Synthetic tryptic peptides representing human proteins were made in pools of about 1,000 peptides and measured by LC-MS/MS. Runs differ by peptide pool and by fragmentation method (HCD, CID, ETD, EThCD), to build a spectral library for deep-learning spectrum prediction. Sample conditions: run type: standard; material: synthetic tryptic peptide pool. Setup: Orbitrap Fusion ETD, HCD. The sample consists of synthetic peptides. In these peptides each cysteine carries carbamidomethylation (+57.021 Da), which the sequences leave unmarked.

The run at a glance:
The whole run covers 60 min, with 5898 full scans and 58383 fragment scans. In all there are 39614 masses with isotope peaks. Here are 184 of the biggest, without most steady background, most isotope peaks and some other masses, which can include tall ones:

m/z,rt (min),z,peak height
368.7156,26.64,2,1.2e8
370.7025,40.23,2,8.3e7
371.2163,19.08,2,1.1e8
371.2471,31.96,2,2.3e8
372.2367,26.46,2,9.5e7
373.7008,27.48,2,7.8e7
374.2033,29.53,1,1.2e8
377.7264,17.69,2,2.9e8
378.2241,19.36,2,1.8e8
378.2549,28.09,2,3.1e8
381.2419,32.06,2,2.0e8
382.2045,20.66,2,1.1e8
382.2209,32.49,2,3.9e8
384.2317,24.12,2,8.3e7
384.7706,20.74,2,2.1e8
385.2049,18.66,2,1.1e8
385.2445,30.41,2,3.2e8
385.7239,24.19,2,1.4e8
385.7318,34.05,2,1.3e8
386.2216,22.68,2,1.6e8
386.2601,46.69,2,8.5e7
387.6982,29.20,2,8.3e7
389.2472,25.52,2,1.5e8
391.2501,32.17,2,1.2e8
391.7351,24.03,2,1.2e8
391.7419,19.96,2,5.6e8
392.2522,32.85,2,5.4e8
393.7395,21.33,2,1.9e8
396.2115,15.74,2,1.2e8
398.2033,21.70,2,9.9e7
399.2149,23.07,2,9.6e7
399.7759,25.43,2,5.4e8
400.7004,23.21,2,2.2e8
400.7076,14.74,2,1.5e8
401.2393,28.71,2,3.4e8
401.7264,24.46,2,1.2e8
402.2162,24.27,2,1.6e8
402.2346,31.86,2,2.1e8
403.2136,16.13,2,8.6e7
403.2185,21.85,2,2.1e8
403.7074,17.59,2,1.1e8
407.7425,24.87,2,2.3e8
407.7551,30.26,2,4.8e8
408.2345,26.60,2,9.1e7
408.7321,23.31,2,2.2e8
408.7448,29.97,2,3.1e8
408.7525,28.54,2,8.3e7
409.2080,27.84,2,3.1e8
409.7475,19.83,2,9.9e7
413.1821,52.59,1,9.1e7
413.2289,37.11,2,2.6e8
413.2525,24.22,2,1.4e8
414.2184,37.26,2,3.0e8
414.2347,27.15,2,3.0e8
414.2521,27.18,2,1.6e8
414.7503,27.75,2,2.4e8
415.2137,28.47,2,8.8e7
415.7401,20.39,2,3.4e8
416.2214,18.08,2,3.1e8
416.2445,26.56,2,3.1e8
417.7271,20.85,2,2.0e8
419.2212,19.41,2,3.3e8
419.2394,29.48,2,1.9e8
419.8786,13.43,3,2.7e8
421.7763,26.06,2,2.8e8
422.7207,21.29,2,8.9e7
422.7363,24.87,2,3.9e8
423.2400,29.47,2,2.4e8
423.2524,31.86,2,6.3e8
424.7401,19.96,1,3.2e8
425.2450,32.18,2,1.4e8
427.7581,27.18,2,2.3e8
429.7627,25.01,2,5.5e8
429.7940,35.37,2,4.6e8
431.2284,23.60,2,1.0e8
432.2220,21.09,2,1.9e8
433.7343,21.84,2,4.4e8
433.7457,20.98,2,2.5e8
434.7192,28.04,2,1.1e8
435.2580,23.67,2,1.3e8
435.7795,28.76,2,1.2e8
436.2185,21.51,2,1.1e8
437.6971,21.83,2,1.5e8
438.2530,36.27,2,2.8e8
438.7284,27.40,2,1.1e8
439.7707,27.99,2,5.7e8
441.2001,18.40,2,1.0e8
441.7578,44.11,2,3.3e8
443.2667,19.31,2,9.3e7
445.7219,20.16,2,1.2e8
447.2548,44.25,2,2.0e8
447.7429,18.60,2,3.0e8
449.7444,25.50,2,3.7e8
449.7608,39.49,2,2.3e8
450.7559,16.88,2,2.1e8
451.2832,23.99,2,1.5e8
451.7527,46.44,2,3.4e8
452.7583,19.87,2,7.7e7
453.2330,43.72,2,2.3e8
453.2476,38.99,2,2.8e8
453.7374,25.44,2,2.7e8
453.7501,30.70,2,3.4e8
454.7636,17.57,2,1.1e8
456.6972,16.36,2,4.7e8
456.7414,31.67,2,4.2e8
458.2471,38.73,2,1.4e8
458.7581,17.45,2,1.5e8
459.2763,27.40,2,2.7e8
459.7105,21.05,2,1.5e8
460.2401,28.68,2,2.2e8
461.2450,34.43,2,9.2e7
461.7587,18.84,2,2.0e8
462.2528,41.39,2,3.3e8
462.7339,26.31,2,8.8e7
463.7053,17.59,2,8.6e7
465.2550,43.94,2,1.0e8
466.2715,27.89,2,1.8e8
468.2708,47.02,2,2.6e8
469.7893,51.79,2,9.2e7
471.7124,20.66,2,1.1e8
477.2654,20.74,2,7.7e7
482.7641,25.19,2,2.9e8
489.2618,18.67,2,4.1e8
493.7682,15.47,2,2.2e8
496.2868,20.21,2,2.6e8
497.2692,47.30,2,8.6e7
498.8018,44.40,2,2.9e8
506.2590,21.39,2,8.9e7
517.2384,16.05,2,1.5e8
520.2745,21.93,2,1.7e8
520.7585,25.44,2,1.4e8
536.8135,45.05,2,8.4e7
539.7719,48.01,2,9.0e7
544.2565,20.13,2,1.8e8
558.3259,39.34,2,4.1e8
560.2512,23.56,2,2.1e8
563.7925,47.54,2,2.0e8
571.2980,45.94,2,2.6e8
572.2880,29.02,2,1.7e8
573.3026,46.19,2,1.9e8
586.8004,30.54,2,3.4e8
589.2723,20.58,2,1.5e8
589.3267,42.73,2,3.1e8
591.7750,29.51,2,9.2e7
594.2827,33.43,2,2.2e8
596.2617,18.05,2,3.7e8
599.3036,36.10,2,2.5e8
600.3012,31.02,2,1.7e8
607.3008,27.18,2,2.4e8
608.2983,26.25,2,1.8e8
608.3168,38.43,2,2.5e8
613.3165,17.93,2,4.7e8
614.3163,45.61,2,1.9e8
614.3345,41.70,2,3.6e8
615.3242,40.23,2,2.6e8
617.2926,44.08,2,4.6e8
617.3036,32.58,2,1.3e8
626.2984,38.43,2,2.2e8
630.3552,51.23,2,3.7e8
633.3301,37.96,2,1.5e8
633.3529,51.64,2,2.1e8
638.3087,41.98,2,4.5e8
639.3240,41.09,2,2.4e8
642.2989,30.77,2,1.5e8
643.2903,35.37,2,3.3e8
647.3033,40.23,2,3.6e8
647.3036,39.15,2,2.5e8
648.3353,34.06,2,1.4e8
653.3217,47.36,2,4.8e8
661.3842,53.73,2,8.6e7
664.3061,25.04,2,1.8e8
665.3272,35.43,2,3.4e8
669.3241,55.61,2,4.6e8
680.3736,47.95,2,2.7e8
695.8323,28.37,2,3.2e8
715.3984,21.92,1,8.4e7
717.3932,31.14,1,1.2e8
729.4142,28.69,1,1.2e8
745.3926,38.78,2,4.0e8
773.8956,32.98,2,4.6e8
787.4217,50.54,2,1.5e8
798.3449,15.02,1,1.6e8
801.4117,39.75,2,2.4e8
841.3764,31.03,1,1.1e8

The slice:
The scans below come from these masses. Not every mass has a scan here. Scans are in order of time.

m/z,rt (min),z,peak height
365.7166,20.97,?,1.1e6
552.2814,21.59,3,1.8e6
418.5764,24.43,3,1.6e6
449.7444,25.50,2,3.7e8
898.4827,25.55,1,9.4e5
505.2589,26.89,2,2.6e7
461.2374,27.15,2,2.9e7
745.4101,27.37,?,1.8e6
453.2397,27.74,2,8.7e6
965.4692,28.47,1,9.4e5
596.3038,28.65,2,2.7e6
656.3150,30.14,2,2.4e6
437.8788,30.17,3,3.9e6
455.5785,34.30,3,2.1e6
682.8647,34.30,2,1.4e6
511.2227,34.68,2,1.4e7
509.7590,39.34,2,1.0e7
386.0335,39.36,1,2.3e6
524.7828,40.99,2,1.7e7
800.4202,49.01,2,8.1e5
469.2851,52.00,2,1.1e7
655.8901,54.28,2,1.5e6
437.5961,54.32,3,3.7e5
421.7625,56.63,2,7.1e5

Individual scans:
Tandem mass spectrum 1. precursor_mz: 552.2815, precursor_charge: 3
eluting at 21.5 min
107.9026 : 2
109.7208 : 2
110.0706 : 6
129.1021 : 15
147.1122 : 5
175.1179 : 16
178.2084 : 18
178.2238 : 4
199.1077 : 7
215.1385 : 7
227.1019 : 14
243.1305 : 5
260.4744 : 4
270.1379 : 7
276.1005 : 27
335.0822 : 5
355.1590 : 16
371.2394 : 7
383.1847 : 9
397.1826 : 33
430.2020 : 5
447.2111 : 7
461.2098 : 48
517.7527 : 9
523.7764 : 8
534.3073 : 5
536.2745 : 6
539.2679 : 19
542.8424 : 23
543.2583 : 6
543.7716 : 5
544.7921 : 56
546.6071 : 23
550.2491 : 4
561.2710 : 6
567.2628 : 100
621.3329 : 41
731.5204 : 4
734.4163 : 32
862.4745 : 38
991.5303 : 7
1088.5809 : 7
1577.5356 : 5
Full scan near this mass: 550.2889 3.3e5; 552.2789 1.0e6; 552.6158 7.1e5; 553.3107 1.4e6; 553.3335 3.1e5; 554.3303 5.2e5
Match: RGESHPEQISYPVR 99%
What each peak is: 110.0706 H immonium, 175.1179 y1, 199.1077 internal PE-CO, 227.1019 internal PE, 355.1590 internal PEQ, 371.2394 y3, 397.1826 b7²⁺, 430.2020 b4, 461.2098 b8²⁺, 517.7527 b9²⁺, 534.3073 y4, 536.2745 y9-NH3²⁺, 539.2679 a5, 544.7921 y9²⁺, 546.6071 precursor-NH3³⁺, 561.2710 b10²⁺, 567.2628 b5, 621.3329 y5, 734.4163 y6, 862.4745 y7, 991.5303 y8, 1088.5809 y9

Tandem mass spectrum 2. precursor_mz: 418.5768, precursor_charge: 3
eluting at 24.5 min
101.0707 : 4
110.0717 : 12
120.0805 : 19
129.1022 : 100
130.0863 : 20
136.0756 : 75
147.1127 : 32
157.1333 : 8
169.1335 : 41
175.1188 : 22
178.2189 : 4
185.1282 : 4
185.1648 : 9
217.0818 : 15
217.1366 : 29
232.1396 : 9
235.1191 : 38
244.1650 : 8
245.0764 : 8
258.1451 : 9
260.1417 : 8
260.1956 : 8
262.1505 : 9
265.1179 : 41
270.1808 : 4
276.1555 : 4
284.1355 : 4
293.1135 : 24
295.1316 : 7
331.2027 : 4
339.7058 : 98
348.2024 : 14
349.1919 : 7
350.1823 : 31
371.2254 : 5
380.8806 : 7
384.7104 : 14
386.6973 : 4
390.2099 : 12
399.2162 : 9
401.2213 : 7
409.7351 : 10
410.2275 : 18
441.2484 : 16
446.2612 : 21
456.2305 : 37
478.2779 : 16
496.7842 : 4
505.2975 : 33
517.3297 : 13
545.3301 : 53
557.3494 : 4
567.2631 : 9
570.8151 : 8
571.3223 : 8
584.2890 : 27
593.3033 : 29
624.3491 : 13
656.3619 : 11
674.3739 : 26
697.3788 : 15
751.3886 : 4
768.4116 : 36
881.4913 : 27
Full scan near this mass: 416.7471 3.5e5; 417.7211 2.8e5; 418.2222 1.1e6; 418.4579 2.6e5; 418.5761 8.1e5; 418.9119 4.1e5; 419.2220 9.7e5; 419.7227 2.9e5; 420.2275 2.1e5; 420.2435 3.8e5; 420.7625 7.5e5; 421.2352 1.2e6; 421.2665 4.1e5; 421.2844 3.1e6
Match: LMKLALQGHSR 99%
What each peak is: 101.0707 Q immonium, 110.0717 H immonium, 175.1188 y1, 217.1366 a2, 262.1505 y2, 284.1355 y5-NH3²⁺, 349.1919 y6²⁺, 380.8806 y10³⁺, 384.7104 y7²⁺, 399.2162 y3, 441.2484 y8²⁺, 456.2305 y4, 496.7842 b9²⁺, 505.2975 y9²⁺, 557.3494 b5, 567.2631 y5-NH3, 570.8151 y10²⁺, 571.3223 y10²⁺ 13C, 584.2890 y5, 697.3788 y6, 751.3886 y7-NH3, 768.4116 y7, 881.4913 y8

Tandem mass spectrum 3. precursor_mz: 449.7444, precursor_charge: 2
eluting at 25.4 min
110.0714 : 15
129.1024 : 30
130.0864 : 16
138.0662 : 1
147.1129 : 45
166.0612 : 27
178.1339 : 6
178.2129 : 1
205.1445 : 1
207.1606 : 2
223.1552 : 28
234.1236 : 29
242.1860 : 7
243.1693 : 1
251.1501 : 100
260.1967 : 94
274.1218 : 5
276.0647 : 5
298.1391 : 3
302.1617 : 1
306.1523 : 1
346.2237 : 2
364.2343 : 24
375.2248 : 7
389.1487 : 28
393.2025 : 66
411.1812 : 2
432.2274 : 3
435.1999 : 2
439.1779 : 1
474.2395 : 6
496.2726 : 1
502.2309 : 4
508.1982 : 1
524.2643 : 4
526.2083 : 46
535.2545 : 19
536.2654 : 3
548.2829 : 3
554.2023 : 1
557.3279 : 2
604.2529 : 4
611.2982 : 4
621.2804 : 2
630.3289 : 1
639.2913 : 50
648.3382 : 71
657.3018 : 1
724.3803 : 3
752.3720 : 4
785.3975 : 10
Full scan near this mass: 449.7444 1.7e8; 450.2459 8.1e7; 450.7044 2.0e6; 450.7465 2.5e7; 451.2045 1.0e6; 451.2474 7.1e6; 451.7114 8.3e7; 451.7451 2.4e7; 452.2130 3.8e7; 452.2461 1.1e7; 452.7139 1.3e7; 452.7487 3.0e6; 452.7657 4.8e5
Match: LHLCDIK 99%
What each peak is: 110.0714 H immonium, 129.1024 y1-H2O, 130.0864 y1-NH3, 147.1129 y1, 223.1552 a2, 242.1860 y2-H2O, 243.1693 y2-NH3, 251.1501 b2, 260.1967 y2, 274.1218 internal LC, 276.0647 internal CD, 346.2237 b3-H2O, 364.2343 b3, 375.2248 y3, 389.1487 internal LCD, 393.2025 y6²⁺, 411.1812 internal HLC, 496.2726 a4, 502.2309 internal LCDI, 524.2643 b4, 526.2083 internal HLCD, 535.2545 y4, 611.2982 a5, 621.2804 b5-H2O, 630.3289 y5-H2O, 639.2913 b5, 648.3382 y5, 724.3803 a6, 752.3720 b6, 785.3975 y6

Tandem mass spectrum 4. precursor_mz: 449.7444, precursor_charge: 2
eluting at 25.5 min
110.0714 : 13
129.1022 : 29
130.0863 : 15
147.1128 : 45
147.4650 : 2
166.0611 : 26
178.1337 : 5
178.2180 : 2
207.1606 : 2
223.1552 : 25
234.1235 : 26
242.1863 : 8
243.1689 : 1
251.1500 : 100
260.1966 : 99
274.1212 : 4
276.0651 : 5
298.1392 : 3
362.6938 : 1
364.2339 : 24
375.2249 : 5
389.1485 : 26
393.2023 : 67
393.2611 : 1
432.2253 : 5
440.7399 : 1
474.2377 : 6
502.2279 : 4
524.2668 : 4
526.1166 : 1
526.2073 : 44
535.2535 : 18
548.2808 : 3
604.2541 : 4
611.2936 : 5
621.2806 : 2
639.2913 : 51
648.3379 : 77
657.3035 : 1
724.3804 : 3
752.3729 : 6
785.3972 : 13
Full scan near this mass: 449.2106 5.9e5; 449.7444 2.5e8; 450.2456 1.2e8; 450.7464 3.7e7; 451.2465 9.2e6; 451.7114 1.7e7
Same precursor as scan 3 and at about the same time. Recurring here: scan 3's b6, y1, y2, y3, y4, y5, y6 and y6²⁺.
Match: LHLCDIK 99%
What each peak is: 110.0714 H immonium, 129.1022 y1-H2O, 130.0863 y1-NH3, 147.1128 y1, 223.1552 a2, 242.1863 y2-H2O, 243.1689 y2-NH3, 251.1500 b2, 260.1966 y2, 274.1212 internal LC, 276.0651 internal CD, 364.2339 b3, 375.2249 y3, 389.1485 internal LCD, 393.2023 y6²⁺, 440.7399 precursor-H2O²⁺, 524.2668 b4, 526.2073 internal HLCD, 535.2535 y4, 611.2936 a5, 621.2806 b5-H2O, 639.2913 b5, 648.3379 y5, 724.3804 a6, 752.3729 b6, 785.3972 y6

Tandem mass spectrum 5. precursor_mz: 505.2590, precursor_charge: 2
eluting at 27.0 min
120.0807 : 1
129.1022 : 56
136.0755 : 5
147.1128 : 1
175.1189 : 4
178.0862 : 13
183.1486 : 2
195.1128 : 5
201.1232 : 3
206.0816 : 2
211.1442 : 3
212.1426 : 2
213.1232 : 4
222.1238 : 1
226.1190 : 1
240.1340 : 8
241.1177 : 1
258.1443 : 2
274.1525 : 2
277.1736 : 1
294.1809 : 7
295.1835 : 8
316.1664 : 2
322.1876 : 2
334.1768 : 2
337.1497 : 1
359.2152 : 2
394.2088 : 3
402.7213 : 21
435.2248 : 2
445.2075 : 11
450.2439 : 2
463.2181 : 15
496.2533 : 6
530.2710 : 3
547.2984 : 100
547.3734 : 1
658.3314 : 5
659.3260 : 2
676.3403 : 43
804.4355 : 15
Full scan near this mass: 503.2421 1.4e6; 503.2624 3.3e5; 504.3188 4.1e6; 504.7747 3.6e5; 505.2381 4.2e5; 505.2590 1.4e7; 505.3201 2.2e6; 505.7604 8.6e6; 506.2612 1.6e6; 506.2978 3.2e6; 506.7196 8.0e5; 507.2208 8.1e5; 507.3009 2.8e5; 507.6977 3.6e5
Match: [Acetyl]-YKEPQFR 85%
What each peak is: 120.0807 F immonium, 136.0755 Y immonium, 175.1189 y1, 178.0862 a1, 206.0816 b1, 226.1190 internal PQ, 240.1340 internal KE-H2O, 258.1443 internal KE, 274.1525 y4²⁺, 316.1664 b2-H2O, 322.1876 y2, 334.1768 b2, 394.2088 y6-NH3²⁺, 402.7213 y6²⁺, 435.2248 a3, 445.2075 b3-H2O, 450.2439 y3, 463.2181 b3, 496.2533 precursor-H2O²⁺, 530.2710 y4-NH3, 547.2984 y4, 658.3314 y5-H2O, 676.3403 y5, 804.4355 y6

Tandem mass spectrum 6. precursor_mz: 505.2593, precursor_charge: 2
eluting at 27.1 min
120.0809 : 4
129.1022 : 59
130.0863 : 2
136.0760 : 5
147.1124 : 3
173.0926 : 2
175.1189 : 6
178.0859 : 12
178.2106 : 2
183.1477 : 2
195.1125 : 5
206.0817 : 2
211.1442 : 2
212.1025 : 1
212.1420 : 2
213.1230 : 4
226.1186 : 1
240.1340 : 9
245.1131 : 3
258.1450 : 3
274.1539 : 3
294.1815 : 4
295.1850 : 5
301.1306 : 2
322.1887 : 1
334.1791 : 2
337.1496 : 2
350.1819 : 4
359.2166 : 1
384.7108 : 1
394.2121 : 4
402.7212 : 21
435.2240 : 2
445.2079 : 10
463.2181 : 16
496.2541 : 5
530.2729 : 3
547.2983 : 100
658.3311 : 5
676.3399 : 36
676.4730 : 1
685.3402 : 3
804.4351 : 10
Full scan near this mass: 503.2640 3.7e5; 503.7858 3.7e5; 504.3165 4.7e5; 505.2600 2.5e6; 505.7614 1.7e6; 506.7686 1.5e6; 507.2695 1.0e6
The same precursor as scan 5 and at about the same time. Shared peaks include scan 5's b3, y1, y2, y4, y4²⁺, y5, y6 and y6²⁺.
Match: [Acetyl]-YKEPQFR 85%
What each peak is: 120.0809 F immonium, 136.0760 Y immonium, 175.1189 y1, 178.0859 a1, 206.0817 b1, 226.1186 internal PQ, 240.1340 internal KE-H2O, 258.1450 internal KE, 274.1539 y4²⁺, 322.1887 y2, 334.1791 b2, 394.2121 y6-NH3²⁺, 402.7212 y6²⁺, 435.2240 a3, 445.2079 b3-H2O, 463.2181 b3, 496.2541 precursor-H2O²⁺, 530.2729 y4-NH3, 547.2983 y4, 658.3311 y5-H2O, 676.3399 y5, 804.4351 y6

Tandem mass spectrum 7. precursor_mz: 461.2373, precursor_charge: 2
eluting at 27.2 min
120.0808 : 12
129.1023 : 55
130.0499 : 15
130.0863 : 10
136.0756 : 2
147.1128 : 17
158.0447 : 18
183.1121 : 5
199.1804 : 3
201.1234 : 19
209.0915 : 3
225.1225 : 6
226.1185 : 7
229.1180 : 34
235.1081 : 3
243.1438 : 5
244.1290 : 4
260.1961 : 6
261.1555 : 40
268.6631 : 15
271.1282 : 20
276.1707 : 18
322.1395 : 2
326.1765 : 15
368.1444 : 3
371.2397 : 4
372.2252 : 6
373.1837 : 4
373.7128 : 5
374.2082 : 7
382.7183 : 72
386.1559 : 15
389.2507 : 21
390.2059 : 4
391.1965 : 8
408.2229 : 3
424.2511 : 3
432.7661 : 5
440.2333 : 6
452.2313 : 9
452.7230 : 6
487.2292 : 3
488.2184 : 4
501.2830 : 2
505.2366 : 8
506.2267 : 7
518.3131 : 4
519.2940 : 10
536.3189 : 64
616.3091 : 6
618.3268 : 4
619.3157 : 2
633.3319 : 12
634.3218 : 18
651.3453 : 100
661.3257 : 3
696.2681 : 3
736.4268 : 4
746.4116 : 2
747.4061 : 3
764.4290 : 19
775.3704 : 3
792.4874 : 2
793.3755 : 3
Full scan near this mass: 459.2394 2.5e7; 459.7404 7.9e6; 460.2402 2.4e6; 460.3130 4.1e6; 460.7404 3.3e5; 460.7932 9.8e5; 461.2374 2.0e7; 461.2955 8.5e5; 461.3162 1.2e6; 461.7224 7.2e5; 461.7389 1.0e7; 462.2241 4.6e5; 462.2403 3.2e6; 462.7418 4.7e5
Match: [Acetyl]-DLDFKNK 90%
What each peak is: 120.0808 F immonium, 129.1023 y1-H2O, 130.0499 a1, 130.0863 y1-NH3, 147.1128 y1, 158.0447 b1, 201.1234 internal LD-CO, 229.1180 internal LD, 243.1438 y2-H2O, 244.1290 y2-NH3, 261.1555 y2, 268.6631 y4²⁺, 271.1282 b2, 276.1707 internal FK, 326.1765 y5²⁺, 368.1444 b3-H2O, 371.2397 y3-H2O, 372.2252 y3-NH3, 373.7128 y6-H2O²⁺, 374.2082 y6-NH3²⁺, 382.7183 y6²⁺, 386.1559 b3, 389.2507 y3, 391.1965 internal DFK, 452.2313 precursor-H2O²⁺, 452.7230 precursor-NH3²⁺, 505.2366 internal DFKN, 519.2940 y4-NH3, 536.3189 y4, 633.3319 y5-H2O, 634.3218 y5-NH3, 651.3453 y5, 747.4061 y6-NH3, 764.4290 y6

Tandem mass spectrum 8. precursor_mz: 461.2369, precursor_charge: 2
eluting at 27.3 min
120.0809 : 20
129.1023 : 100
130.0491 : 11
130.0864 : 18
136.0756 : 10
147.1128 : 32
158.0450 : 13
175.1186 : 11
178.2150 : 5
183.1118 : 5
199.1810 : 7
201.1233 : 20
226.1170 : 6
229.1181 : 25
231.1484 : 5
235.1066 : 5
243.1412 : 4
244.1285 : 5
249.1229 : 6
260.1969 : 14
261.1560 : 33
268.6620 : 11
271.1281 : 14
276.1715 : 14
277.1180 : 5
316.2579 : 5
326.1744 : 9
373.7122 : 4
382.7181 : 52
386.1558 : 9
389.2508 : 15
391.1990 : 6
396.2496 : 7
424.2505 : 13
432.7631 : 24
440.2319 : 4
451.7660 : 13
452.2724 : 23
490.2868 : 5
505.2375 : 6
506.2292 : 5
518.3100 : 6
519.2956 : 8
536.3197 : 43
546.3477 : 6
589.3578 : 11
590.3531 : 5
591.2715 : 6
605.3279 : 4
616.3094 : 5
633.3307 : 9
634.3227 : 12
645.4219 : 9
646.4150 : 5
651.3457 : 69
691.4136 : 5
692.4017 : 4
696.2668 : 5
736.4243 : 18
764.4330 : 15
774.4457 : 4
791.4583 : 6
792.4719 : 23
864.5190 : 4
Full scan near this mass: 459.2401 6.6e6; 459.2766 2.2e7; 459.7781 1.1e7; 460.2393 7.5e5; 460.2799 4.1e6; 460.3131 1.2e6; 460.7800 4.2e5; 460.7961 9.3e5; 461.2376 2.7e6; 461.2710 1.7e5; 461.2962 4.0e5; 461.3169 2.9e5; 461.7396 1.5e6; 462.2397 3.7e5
Same precursor as scan 7 and at about the same time. Recurring here: that scan's y2, y3, y4, y4²⁺, y5, y5²⁺, y6 and y6²⁺.
Match: [Acetyl]-DLDFKNK 90%
What each peak is: 120.0809 F immonium, 129.1023 y1-H2O, 130.0491 a1, 130.0864 y1-NH3, 147.1128 y1, 158.0450 b1, 201.1233 internal LD-CO, 229.1181 internal LD, 244.1285 y2-NH3, 261.1560 y2, 268.6620 y4²⁺, 271.1281 b2, 276.1715 internal FK, 326.1744 y5²⁺, 373.7122 y6-H2O²⁺, 382.7181 y6²⁺, 386.1558 b3, 389.2508 y3, 391.1990 internal DFK, 505.2375 internal DFKN, 518.3100 y4-H2O, 519.2956 y4-NH3, 536.3197 y4, 633.3307 y5-H2O, 634.3227 y5-NH3, 651.3457 y5, 764.4330 y6

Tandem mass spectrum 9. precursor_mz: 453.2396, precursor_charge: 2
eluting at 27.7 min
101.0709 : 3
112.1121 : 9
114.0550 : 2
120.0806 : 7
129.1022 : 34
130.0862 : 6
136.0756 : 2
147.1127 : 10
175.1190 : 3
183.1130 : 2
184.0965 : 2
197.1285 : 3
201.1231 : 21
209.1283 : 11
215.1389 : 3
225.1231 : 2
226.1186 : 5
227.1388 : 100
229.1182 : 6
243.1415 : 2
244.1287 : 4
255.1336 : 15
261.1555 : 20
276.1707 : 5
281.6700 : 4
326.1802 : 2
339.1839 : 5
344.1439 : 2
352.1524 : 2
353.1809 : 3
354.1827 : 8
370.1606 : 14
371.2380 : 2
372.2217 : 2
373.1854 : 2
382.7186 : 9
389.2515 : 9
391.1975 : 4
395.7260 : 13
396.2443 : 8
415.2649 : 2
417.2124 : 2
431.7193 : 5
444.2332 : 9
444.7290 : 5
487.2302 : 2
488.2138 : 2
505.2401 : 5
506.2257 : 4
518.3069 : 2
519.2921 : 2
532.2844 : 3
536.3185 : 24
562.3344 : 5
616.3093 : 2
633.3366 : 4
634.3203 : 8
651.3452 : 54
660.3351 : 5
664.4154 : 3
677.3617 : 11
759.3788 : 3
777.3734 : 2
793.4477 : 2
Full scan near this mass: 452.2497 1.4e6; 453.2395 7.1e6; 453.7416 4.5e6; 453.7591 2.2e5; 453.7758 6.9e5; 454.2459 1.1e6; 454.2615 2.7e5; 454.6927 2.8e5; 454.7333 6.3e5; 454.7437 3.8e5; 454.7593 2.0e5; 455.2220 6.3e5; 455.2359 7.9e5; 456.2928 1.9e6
Against scan 8, the neutral mass is about 15.99 Da lighter. The peaks in common include scan 8's y1, y2, y3, y4, y5, y5²⁺ and y6²⁺. Moved by the same mass: scan 8's b2 to 255.1336, b3 to 370.1606.
Match: [Delta:H(2)C(2)]-DLDFKNK 75%
What each peak is: 114.0550 a1, 120.0806 F immonium, 129.1022 y1-H2O, 130.0862 y1-NH3, 147.1127 y1, 201.1231 internal LD-CO, 227.1388 a2, 229.1182 internal LD, 244.1287 y2-NH3, 255.1336 b2, 261.1555 y2, 276.1707 internal FK, 326.1802 y5²⁺, 352.1524 b3-H2O, 370.1606 b3, 371.2380 y3-H2O, 372.2217 y3-NH3, 382.7186 y6²⁺, 389.2515 y3, 391.1975 internal DFK, 444.2332 precursor-H2O²⁺, 444.7290 precursor-NH3²⁺, 505.2401 internal DFKN, 518.3069 y4-H2O, 519.2921 y4-NH3, 536.3185 y4, 633.3366 y5-H2O, 634.3203 y5-NH3, 651.3452 y5

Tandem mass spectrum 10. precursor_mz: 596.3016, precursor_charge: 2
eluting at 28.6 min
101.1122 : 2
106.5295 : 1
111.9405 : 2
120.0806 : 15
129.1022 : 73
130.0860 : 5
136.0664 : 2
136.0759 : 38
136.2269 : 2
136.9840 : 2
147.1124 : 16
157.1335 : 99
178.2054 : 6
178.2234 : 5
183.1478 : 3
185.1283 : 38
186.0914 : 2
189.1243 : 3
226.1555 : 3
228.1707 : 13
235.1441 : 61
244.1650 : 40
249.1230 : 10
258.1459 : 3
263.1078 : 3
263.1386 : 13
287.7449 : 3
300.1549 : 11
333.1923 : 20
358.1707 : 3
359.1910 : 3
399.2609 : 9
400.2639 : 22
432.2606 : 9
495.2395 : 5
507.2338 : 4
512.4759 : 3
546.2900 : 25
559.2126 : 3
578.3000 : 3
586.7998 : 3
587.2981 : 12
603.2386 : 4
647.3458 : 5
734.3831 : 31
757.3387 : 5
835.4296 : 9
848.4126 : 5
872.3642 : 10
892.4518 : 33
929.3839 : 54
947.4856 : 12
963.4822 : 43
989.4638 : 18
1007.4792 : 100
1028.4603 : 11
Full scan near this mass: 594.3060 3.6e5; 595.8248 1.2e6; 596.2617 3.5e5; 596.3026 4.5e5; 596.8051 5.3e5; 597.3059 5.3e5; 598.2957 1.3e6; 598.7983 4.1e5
Match: ALDGTSSQVWK 99%
What each peak is: 129.1022 y1-H2O, 130.0860 y1-NH3, 147.1124 y1, 157.1335 a2, 185.1283 b2, 300.1549 b3, 333.1923 y2, 432.2606 y3, 495.2395 y9-H2O²⁺, 587.2981 precursor-H2O²⁺, 647.3458 y5, 734.3831 y6, 835.4296 y7, 892.4518 y8, 989.4638 y9-H2O, 1007.4792 y9, 1028.4603 b10-NH3

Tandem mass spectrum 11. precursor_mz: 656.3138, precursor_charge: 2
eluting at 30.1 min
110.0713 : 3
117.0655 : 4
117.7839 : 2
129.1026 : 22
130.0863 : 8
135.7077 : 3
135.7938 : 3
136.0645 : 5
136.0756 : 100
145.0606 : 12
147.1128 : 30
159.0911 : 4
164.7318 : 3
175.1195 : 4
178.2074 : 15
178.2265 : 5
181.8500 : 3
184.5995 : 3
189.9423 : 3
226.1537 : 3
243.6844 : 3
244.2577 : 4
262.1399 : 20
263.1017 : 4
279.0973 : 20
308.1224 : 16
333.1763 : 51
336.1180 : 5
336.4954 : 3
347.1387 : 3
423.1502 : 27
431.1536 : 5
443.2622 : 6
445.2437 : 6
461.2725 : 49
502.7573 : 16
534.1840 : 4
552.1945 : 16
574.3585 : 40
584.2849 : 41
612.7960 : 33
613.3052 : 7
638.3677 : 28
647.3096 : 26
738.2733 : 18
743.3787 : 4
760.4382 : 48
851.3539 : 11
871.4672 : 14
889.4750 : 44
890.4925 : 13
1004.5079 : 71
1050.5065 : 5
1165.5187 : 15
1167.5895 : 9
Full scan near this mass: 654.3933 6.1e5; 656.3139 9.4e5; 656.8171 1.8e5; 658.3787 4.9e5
Match: SGYDEWIKADK 99%
What each peak is: 117.0655 a2, 129.1026 y1-H2O, 130.0863 y1-NH3, 136.0756 Y immonium, 145.0606 b2, 147.1128 y1, 159.0911 W immonium, 262.1399 y2, 279.0973 internal YD, 308.1224 b3, 333.1763 y3, 336.1180 internal GYD, 423.1502 b4, 431.1536 internal DEW, 443.2622 y4-H2O, 445.2437 y7²⁺, 461.2725 y4, 502.7573 y8²⁺, 534.1840 b5-H2O, 552.1945 b5, 574.3585 y5, 584.2849 y9²⁺, 612.7960 y10²⁺, 647.3096 precursor-H2O²⁺, 738.2733 b6, 760.4382 y6, 851.3539 b7, 871.4672 y7-H2O, 889.4750 y7, 1004.5079 y8, 1050.5065 b9, 1165.5187 b10

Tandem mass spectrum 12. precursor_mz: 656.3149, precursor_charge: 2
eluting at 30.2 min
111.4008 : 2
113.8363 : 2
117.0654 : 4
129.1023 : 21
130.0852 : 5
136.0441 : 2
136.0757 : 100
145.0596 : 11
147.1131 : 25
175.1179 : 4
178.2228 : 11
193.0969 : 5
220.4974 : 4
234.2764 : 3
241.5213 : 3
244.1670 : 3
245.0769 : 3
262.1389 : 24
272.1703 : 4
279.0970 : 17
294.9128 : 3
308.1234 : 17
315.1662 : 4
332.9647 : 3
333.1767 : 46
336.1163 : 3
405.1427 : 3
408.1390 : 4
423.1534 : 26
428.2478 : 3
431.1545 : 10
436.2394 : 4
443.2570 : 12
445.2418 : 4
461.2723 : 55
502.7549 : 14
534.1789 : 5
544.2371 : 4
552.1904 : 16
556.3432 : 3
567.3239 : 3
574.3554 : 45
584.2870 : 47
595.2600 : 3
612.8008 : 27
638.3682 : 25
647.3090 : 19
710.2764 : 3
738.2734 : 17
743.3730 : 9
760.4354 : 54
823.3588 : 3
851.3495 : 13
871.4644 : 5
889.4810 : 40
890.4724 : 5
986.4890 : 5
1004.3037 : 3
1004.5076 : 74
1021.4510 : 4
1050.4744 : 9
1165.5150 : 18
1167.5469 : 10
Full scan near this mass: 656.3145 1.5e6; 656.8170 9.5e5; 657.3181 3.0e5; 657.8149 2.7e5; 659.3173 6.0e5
Same precursor as scan 11 and at about the same time. Recurring here: scan 11's y5, y6, y7, y7²⁺, y8, y8²⁺, y9²⁺ and y10²⁺.
Match: SGYDEWIKADK 99%
What each peak is: 117.0654 a2, 129.1023 y1-H2O, 130.0852 y1-NH3, 136.0757 Y immonium, 145.0596 b2, 147.1131 y1, 245.0769 internal DE, 262.1389 y2, 279.0970 internal YD, 308.1234 b3, 315.1662 y3-H2O, 333.1767 y3, 336.1163 internal GYD, 405.1427 b4-H2O, 408.1390 internal YDE, 423.1534 b4, 428.2478 internal IKAD, 431.1545 internal DEW, 436.2394 y7-H2O²⁺, 443.2570 y4-H2O, 445.2418 y7²⁺, 461.2723 y4, 502.7549 y8²⁺, 534.1789 b5-H2O, 544.2371 internal DEWI, 552.1904 b5, 556.3432 y5-H2O, 574.3554 y5, 584.2870 y9²⁺, 612.8008 y10²⁺, 647.3090 precursor-H2O²⁺, 710.2764 a6, 738.2734 b6, 760.4354 y6, 823.3588 a7, 851.3495 b7, 871.4644 y7-H2O, 889.4810 y7, 986.4890 y8-H2O, 1004.5076 y8, 1050.4744 b9, 1165.5150 b10

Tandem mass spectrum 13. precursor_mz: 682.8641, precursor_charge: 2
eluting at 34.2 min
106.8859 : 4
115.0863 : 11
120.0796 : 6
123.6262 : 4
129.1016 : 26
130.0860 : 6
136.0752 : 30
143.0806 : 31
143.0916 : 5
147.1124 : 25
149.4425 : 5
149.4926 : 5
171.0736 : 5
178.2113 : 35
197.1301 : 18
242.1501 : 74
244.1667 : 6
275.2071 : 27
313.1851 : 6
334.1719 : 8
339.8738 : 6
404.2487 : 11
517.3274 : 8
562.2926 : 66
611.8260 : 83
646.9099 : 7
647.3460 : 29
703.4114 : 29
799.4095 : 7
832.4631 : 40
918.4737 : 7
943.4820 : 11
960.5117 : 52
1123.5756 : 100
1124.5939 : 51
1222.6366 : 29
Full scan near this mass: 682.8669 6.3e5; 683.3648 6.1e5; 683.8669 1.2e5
Match: AAVYQEWLEKK 99%
What each peak is: 115.0863 a2, 129.1016 y1-H2O, 130.0860 y1-NH3, 136.0752 Y immonium, 143.0806 b2, 147.1124 y1, 242.1501 b3, 275.2071 y2, 404.2487 y3, 517.3274 y4, 562.2926 y8²⁺, 611.8260 y9²⁺, 647.3460 y10²⁺, 703.4114 y5, 832.4631 y6, 960.5117 y7, 1123.5756 y8, 1222.6366 y9

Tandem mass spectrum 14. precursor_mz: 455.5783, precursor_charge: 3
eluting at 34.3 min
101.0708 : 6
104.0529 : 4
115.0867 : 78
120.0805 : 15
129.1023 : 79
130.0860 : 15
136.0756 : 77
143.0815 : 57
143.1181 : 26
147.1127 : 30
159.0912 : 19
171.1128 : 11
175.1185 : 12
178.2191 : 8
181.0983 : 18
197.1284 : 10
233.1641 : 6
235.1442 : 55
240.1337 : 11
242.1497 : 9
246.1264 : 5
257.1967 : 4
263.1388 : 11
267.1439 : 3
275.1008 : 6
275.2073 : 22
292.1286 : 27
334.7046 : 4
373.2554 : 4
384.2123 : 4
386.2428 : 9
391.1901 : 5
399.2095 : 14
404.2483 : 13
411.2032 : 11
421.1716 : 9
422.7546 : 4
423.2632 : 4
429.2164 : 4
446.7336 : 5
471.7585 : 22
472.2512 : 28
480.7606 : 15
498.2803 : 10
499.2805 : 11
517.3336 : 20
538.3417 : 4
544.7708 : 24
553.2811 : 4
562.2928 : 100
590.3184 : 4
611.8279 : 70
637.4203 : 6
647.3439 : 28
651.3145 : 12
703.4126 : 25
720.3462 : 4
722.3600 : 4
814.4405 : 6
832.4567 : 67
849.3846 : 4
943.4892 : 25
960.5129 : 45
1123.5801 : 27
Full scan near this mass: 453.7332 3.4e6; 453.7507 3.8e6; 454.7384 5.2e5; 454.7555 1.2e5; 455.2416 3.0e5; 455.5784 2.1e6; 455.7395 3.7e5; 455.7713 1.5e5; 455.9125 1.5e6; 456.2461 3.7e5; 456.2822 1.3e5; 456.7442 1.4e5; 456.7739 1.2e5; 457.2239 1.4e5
The same neutral mass as scan 13, in a different charge state and at about the same time. Recurring here: that scan's y4, y5, y6, y7, y8, y8²⁺, y9²⁺ and y10²⁺.
Match: AAVYQEWLEKK 99%
What each peak is: 101.0708 Q immonium, 115.0867 a2, 129.1023 y1-H2O, 130.0860 y1-NH3, 136.0756 Y immonium, 143.0815 b2, 143.1181 internal AV-CO, 147.1127 y1, 159.0912 W immonium, 171.1128 internal AV, 235.1442 internal VY-CO, 242.1497 b3, 257.1967 y2-H2O, 263.1388 internal VY, 275.2073 y2, 292.1286 internal YQ, 386.2428 y3-H2O, 404.2483 y3, 411.2032 internal EWL-H2O, 421.1716 internal YQE, 429.2164 internal EWL, 471.7585 y7-H2O²⁺, 472.2512 y7-NH3²⁺, 480.7606 y7²⁺, 517.3336 y4, 553.2811 y8-H2O²⁺, 562.2928 y8²⁺, 611.8279 y9²⁺, 647.3439 y10²⁺, 703.4126 y5, 814.4405 y6-H2O, 832.4567 y6, 943.4892 y7-NH3, 960.5129 y7, 1123.5801 y8

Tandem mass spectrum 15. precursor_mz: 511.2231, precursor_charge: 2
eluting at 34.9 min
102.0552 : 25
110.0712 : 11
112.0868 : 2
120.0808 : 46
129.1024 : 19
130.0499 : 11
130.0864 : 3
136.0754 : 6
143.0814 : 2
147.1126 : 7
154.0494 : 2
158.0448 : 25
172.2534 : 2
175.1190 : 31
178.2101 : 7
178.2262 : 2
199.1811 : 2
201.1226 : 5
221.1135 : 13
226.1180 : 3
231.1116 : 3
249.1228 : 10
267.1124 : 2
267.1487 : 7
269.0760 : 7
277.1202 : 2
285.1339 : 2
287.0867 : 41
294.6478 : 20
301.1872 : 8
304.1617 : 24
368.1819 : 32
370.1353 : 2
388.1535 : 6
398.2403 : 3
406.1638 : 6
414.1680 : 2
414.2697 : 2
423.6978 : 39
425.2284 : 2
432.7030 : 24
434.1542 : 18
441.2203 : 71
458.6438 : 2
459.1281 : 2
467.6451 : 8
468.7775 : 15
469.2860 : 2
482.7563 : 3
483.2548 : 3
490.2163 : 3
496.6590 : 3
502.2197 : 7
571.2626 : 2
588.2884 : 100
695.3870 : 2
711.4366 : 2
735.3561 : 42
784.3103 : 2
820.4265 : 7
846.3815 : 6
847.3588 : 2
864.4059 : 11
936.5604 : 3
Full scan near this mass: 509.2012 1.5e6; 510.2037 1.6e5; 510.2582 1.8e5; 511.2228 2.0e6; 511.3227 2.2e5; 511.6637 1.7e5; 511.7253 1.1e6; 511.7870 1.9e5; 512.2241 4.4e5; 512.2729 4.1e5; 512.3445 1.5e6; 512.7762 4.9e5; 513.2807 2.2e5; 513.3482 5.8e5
Match: [Acetyl]-DEFFHER 90%
What each peak is: 102.0552 E immonium, 110.0712 H immonium, 112.0868 R-NH3 immonium, 120.0808 F immonium, 130.0499 a1, 158.0448 b1, 175.1190 y1, 249.1228 internal EF-CO, 269.0760 b2-H2O, 277.1202 internal EF, 285.1339 internal FH, 287.0867 b2, 294.6478 y4²⁺, 304.1617 y2, 368.1819 y5²⁺, 406.1638 a3, 423.6978 y6-H2O²⁺, 432.7030 y6²⁺, 434.1542 b3, 441.2203 y3, 502.2197 precursor-H2O²⁺, 571.2626 y4-NH3, 588.2884 y4, 735.3561 y5, 846.3815 y6-H2O, 864.4059 y6

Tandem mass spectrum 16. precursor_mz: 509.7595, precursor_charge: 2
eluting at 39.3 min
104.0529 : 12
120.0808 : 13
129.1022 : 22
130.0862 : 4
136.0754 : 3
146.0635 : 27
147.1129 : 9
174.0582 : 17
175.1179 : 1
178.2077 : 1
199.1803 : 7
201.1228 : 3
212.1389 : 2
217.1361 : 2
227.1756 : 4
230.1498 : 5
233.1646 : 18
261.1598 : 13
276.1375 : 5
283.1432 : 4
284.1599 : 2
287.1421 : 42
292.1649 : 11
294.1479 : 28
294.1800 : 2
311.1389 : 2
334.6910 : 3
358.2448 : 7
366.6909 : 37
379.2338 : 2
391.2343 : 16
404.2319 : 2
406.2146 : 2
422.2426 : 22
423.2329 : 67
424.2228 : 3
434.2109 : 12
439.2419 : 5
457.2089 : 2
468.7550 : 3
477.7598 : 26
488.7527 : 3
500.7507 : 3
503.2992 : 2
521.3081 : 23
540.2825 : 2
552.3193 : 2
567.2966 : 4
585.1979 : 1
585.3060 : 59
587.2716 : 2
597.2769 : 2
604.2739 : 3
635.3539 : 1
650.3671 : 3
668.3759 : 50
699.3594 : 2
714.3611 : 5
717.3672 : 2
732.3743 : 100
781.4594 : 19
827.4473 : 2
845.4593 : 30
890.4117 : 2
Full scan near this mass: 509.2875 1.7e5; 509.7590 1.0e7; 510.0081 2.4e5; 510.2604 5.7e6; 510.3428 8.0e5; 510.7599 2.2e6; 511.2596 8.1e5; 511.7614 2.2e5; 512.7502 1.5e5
Match: [Acetyl]-MIFYKM[Oxidation]K 90%
What each peak is: 104.0529 M immonium, 120.0808 F immonium, 129.1022 y1-H2O, 130.0862 y1-NH3, 136.0754 Y immonium, 146.0635 a1, 147.1129 y1, 174.0582 b1, 230.1498 y2-CH4SO, 233.1646 internal IF-CO, 261.1598 internal IF, 276.1375 y2-H2O, 283.1432 internal FY-CO, 287.1421 b2, 292.1649 internal YK, 294.1479 y2, 311.1389 internal FY, 334.6910 y5-CH4SO²⁺, 358.2448 y3-CH4SO, 366.6909 y5²⁺, 391.2343 y6-CH4SO²⁺, 404.2319 y3-H2O, 406.2146 a3, 422.2426 y3, 423.2329 y6²⁺, 424.2228 internal IFY, 434.2109 b3, 477.7598 precursor-CH4SO²⁺, 500.7507 precursor-H2O²⁺, 521.3081 y4-CH4SO, 552.3193 internal IFYK, 567.2966 y4-H2O, 585.3060 y4, 597.2769 b4, 668.3759 y5-CH4SO, 732.3743 y5, 781.4594 y6-CH4SO, 845.4593 y6

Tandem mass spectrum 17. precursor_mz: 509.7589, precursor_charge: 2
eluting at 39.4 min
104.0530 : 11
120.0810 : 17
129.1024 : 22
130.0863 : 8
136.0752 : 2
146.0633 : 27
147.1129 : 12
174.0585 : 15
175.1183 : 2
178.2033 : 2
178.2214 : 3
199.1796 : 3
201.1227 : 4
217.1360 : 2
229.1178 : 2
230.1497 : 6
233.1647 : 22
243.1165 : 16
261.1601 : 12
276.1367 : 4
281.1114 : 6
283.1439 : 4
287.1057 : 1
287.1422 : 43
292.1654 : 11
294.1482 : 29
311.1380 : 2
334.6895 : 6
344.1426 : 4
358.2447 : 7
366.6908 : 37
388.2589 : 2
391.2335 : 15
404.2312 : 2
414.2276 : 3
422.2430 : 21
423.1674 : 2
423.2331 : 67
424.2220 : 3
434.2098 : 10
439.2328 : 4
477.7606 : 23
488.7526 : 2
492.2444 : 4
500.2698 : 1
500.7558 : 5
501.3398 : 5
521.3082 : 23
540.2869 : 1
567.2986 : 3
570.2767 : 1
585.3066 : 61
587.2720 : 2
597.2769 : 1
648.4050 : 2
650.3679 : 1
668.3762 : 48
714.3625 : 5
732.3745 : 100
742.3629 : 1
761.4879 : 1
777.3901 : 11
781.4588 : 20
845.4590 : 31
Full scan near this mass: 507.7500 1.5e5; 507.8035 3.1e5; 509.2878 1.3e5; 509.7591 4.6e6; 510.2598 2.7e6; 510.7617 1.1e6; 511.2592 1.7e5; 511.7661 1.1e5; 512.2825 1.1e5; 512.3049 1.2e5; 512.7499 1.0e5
The same precursor as scan 16 and at about the same time. Shared peaks include that scan's y1, y2, y3, y4, y5, y5²⁺, y6 and y6²⁺.
Match: [Acetyl]-MIFYKM[Oxidation]K 90%
What each peak is: 104.0530 M immonium, 120.0810 F immonium, 129.1024 y1-H2O, 130.0863 y1-NH3, 136.0752 Y immonium, 146.0633 a1, 147.1129 y1, 174.0585 b1, 230.1497 y2-CH4SO, 233.1647 internal IF-CO, 261.1601 internal IF, 276.1367 y2-H2O, 283.1439 internal FY-CO, 287.1422 b2, 292.1654 internal YK, 294.1482 y2, 311.1380 internal FY, 334.6895 y5-CH4SO²⁺, 358.2447 y3-CH4SO, 366.6908 y5²⁺, 391.2335 y6-CH4SO²⁺, 404.2312 y3-H2O, 422.2430 y3, 423.2331 y6²⁺, 424.2220 internal IFY, 434.2098 b3, 439.2328 internal FYK, 477.7606 precursor-CH4SO²⁺, 500.7558 precursor-H2O²⁺, 521.3082 y4-CH4SO, 567.2986 y4-H2O, 585.3066 y4, 597.2769 b4, 668.3762 y5-CH4SO, 732.3745 y5, 781.4588 y6-CH4SO, 845.4590 y6

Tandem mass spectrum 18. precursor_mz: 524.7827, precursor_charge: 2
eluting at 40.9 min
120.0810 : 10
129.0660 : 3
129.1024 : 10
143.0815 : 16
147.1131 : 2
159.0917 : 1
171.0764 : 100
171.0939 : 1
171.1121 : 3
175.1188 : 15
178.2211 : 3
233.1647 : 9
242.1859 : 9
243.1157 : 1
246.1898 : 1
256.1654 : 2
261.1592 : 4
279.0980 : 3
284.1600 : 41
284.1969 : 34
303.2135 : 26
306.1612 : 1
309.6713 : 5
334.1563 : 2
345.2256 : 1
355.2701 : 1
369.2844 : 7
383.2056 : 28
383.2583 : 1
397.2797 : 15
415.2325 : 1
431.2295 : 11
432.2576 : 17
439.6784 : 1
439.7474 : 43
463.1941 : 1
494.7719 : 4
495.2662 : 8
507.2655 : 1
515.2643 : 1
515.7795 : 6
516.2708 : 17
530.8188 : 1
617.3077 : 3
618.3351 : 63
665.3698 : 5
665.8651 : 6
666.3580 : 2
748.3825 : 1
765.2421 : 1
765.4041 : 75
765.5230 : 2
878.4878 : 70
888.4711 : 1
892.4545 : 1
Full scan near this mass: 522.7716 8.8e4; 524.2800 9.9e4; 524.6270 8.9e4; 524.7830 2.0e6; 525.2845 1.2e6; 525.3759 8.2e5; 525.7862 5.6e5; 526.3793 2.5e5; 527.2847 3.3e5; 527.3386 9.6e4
Match: [Acetyl]-QLFWEKR 90%
What each peak is: 120.0810 F immonium, 143.0815 a1, 159.0917 W immonium, 171.0764 b1, 175.1188 y1, 233.1647 internal LF-CO, 256.1654 a2, 261.1592 internal LF, 284.1600 b2, 303.2135 y2, 306.1612 internal FW-CO, 309.6713 y4²⁺, 334.1563 internal FW, 383.2056 y5²⁺, 415.2325 y3-NH3, 431.2295 b3, 432.2576 y3, 439.7474 y6²⁺, 463.1941 internal FWE, 515.7795 precursor-H2O²⁺, 516.2708 precursor-NH3²⁺, 617.3077 b4, 618.3351 y4, 748.3825 y5-NH3, 765.4041 y5, 878.4878 y6

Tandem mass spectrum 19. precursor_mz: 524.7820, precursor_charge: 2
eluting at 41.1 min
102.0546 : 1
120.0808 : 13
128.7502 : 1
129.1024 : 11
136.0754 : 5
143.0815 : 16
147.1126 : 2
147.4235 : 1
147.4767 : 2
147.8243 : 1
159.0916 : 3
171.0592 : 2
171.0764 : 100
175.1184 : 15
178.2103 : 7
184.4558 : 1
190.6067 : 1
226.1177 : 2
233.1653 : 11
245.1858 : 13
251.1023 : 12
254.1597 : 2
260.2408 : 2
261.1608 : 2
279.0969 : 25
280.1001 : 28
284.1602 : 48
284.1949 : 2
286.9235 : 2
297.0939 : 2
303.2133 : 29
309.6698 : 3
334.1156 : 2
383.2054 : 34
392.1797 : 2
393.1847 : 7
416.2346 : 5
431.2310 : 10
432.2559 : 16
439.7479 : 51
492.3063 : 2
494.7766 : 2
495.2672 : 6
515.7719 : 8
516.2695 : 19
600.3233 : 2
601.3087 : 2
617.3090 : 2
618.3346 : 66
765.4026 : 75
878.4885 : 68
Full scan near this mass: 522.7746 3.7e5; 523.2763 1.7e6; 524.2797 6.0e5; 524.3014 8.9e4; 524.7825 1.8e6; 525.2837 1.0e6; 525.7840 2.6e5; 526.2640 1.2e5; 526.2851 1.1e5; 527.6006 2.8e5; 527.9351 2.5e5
Same precursor as scan 18 and at about the same time. The peaks in common include that scan's y2, y3, y4, y4²⁺, y5, y5²⁺, y6 and y6²⁺.
Match: [Acetyl]-QLFWEKR 90%
What each peak is: 102.0546 E immonium, 120.0808 F immonium, 143.0815 a1, 159.0916 W immonium, 171.0764 b1, 175.1184 y1, 233.1653 internal LF-CO, 261.1608 internal LF, 284.1602 b2, 303.2133 y2, 309.6698 y4²⁺, 383.2054 y5²⁺, 431.2310 b3, 432.2559 y3, 439.7479 y6²⁺, 515.7719 precursor-H2O²⁺, 516.2695 precursor-NH3²⁺, 600.3233 y4-H2O, 601.3087 y4-NH3, 617.3090 b4, 618.3346 y4, 765.4026 y5, 878.4885 y6

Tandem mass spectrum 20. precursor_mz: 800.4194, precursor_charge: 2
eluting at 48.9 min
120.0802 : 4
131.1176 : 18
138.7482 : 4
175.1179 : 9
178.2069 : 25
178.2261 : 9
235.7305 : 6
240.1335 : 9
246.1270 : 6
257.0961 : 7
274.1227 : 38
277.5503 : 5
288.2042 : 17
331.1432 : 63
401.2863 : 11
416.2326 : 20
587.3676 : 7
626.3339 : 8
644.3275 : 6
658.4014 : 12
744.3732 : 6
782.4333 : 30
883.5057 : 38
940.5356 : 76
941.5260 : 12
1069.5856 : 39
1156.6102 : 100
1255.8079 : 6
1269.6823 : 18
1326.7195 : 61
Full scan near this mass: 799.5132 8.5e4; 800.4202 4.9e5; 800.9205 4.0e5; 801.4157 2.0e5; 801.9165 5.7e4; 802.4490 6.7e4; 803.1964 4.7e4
Match: LCGLSEGPQAWLLR 99%
What each peak is: 175.1179 y1, 246.1270 a2, 274.1227 b2, 288.2042 y2, 331.1432 b3, 401.2863 y3, 587.3676 y4, 626.3339 y11-H2O²⁺, 658.4014 y5, 883.5057 y7, 940.5356 y8, 1069.5856 y9, 1156.6102 y10, 1269.6823 y11, 1326.7195 y12

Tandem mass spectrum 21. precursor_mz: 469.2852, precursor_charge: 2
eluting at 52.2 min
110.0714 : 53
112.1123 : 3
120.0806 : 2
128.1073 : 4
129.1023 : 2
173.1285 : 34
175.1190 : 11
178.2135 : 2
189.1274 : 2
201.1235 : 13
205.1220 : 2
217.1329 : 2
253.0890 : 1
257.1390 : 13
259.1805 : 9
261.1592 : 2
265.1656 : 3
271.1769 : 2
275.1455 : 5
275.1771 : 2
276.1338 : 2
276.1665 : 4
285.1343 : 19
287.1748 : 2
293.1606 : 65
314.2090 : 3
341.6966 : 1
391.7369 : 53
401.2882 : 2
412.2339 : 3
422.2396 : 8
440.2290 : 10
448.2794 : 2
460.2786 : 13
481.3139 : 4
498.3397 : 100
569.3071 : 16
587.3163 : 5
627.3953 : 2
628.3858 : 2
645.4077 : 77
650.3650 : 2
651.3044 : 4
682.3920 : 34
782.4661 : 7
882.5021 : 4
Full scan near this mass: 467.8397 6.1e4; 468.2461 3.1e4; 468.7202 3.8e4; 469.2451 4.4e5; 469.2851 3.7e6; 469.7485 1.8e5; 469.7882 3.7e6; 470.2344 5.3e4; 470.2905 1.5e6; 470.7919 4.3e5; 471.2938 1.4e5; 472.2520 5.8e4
Match: [Acetyl]-LHFPLLR 85%
What each peak is: 110.0714 H immonium, 120.0806 F immonium, 128.1073 a1, 175.1190 y1, 257.1390 internal HF-CO, 265.1656 a2, 271.1769 y2-NH3, 285.1343 internal HF, 293.1606 b2, 391.7369 y6²⁺, 401.2882 y3, 412.2339 a3, 440.2290 b3, 460.2786 precursor-H2O²⁺, 481.3139 y4-NH3, 498.3397 y4, 628.3858 y5-NH3, 645.4077 y5, 650.3650 b5, 782.4661 y6

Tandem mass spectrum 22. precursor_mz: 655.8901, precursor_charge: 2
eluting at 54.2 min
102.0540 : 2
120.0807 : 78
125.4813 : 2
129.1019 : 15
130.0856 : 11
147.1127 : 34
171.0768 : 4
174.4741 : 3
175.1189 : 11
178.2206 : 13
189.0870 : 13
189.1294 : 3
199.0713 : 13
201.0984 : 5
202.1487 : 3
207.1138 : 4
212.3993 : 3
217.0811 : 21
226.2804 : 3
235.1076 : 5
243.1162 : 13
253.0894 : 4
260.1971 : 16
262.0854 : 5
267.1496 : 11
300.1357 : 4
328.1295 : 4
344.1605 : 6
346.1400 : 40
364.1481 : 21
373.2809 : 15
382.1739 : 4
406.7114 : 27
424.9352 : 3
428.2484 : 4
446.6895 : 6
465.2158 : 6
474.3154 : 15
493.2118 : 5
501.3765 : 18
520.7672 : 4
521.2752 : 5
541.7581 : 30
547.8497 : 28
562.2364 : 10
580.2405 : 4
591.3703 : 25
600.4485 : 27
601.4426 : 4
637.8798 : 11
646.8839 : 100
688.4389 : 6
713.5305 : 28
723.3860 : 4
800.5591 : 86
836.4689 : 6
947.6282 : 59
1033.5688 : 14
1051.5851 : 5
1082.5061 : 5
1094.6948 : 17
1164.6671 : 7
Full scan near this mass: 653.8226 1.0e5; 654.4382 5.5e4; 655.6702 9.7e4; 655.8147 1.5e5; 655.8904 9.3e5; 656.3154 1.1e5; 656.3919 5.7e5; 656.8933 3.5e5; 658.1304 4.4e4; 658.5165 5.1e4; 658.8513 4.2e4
Match: ESFFSLVKLLK 99%
What each peak is: 102.0540 a1, 120.0807 F immonium, 129.1019 y1-H2O, 130.0856 y1-NH3, 147.1127 y1, 189.0870 a2, 199.0713 b2-H2O, 207.1138 internal SF-CO, 217.0811 b2, 235.1076 internal SF, 260.1971 y2, 346.1400 b3-H2O, 364.1481 b3, 373.2809 y3, 382.1739 internal SFF, 474.3154 y8²⁺, 493.2118 b4-H2O, 501.3765 y4, 547.8497 y9²⁺, 580.2405 b5-H2O, 591.3703 y10²⁺, 600.4485 y5, 646.8839 precursor-H2O²⁺, 713.5305 y6, 800.5591 y7, 947.6282 y8, 1033.5688 b9-H2O, 1051.5851 b9, 1094.6948 y9, 1164.6671 b10

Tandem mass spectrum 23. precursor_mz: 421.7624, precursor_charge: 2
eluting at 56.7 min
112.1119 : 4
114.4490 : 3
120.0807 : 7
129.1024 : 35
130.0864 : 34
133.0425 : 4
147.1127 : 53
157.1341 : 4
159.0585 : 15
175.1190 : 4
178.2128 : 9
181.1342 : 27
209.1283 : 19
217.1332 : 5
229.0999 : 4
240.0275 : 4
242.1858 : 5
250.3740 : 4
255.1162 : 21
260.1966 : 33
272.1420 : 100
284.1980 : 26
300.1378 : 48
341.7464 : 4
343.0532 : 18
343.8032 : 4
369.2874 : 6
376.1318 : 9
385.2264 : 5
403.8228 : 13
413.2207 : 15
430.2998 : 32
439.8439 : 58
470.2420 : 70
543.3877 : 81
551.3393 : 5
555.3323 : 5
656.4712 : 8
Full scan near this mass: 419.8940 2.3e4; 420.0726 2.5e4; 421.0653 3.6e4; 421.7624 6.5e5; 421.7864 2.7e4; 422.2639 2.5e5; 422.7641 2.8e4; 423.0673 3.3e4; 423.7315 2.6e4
Match: [Delta:H(2)C(2)]-CLLGLLK 90%
What each peak is: 129.1024 y1-H2O, 130.0864 y1-NH3, 133.0425 C(cam) immonium, 147.1127 y1, 159.0585 a1, 242.1858 y2-H2O, 260.1966 y2, 272.1420 a2, 284.1980 internal LLG, 300.1378 b2, 385.2264 a3, 413.2207 b3, 430.2998 y4, 470.2420 b4, 543.3877 y5, 656.4712 y6

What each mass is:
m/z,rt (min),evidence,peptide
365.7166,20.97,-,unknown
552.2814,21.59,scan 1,RGESHPEQISYPVR
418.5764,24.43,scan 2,LMKLALQGHSR
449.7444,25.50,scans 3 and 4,LHLCDIK
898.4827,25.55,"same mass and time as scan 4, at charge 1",LHLCDIK
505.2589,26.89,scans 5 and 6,[Acetyl]-YKEPQFR
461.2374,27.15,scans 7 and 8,[Acetyl]-DLDFKNK
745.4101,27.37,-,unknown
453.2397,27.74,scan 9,[Delta:H(2)C(2)]-DLDFKNK (uncertain)
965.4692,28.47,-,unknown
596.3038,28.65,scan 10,ALDGTSSQVWK
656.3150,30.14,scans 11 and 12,SGYDEWIKADK
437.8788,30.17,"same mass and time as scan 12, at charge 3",SGYDEWIKADK
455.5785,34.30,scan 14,AAVYQEWLEKK
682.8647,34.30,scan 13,AAVYQEWLEKK
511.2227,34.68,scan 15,[Acetyl]-DEFFHER
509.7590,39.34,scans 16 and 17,[Acetyl]-MIFYKM[Oxidation]K
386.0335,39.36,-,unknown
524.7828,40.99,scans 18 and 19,[Acetyl]-QLFWEKR
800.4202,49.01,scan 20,LCGLSEGPQAWLLR
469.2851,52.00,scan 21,[Acetyl]-LHFPLLR
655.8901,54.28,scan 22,ESFFSLVKLLK
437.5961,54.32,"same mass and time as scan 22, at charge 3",ESFFSLVKLLK
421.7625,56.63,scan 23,[Delta:H(2)C(2)]-CLLGLLK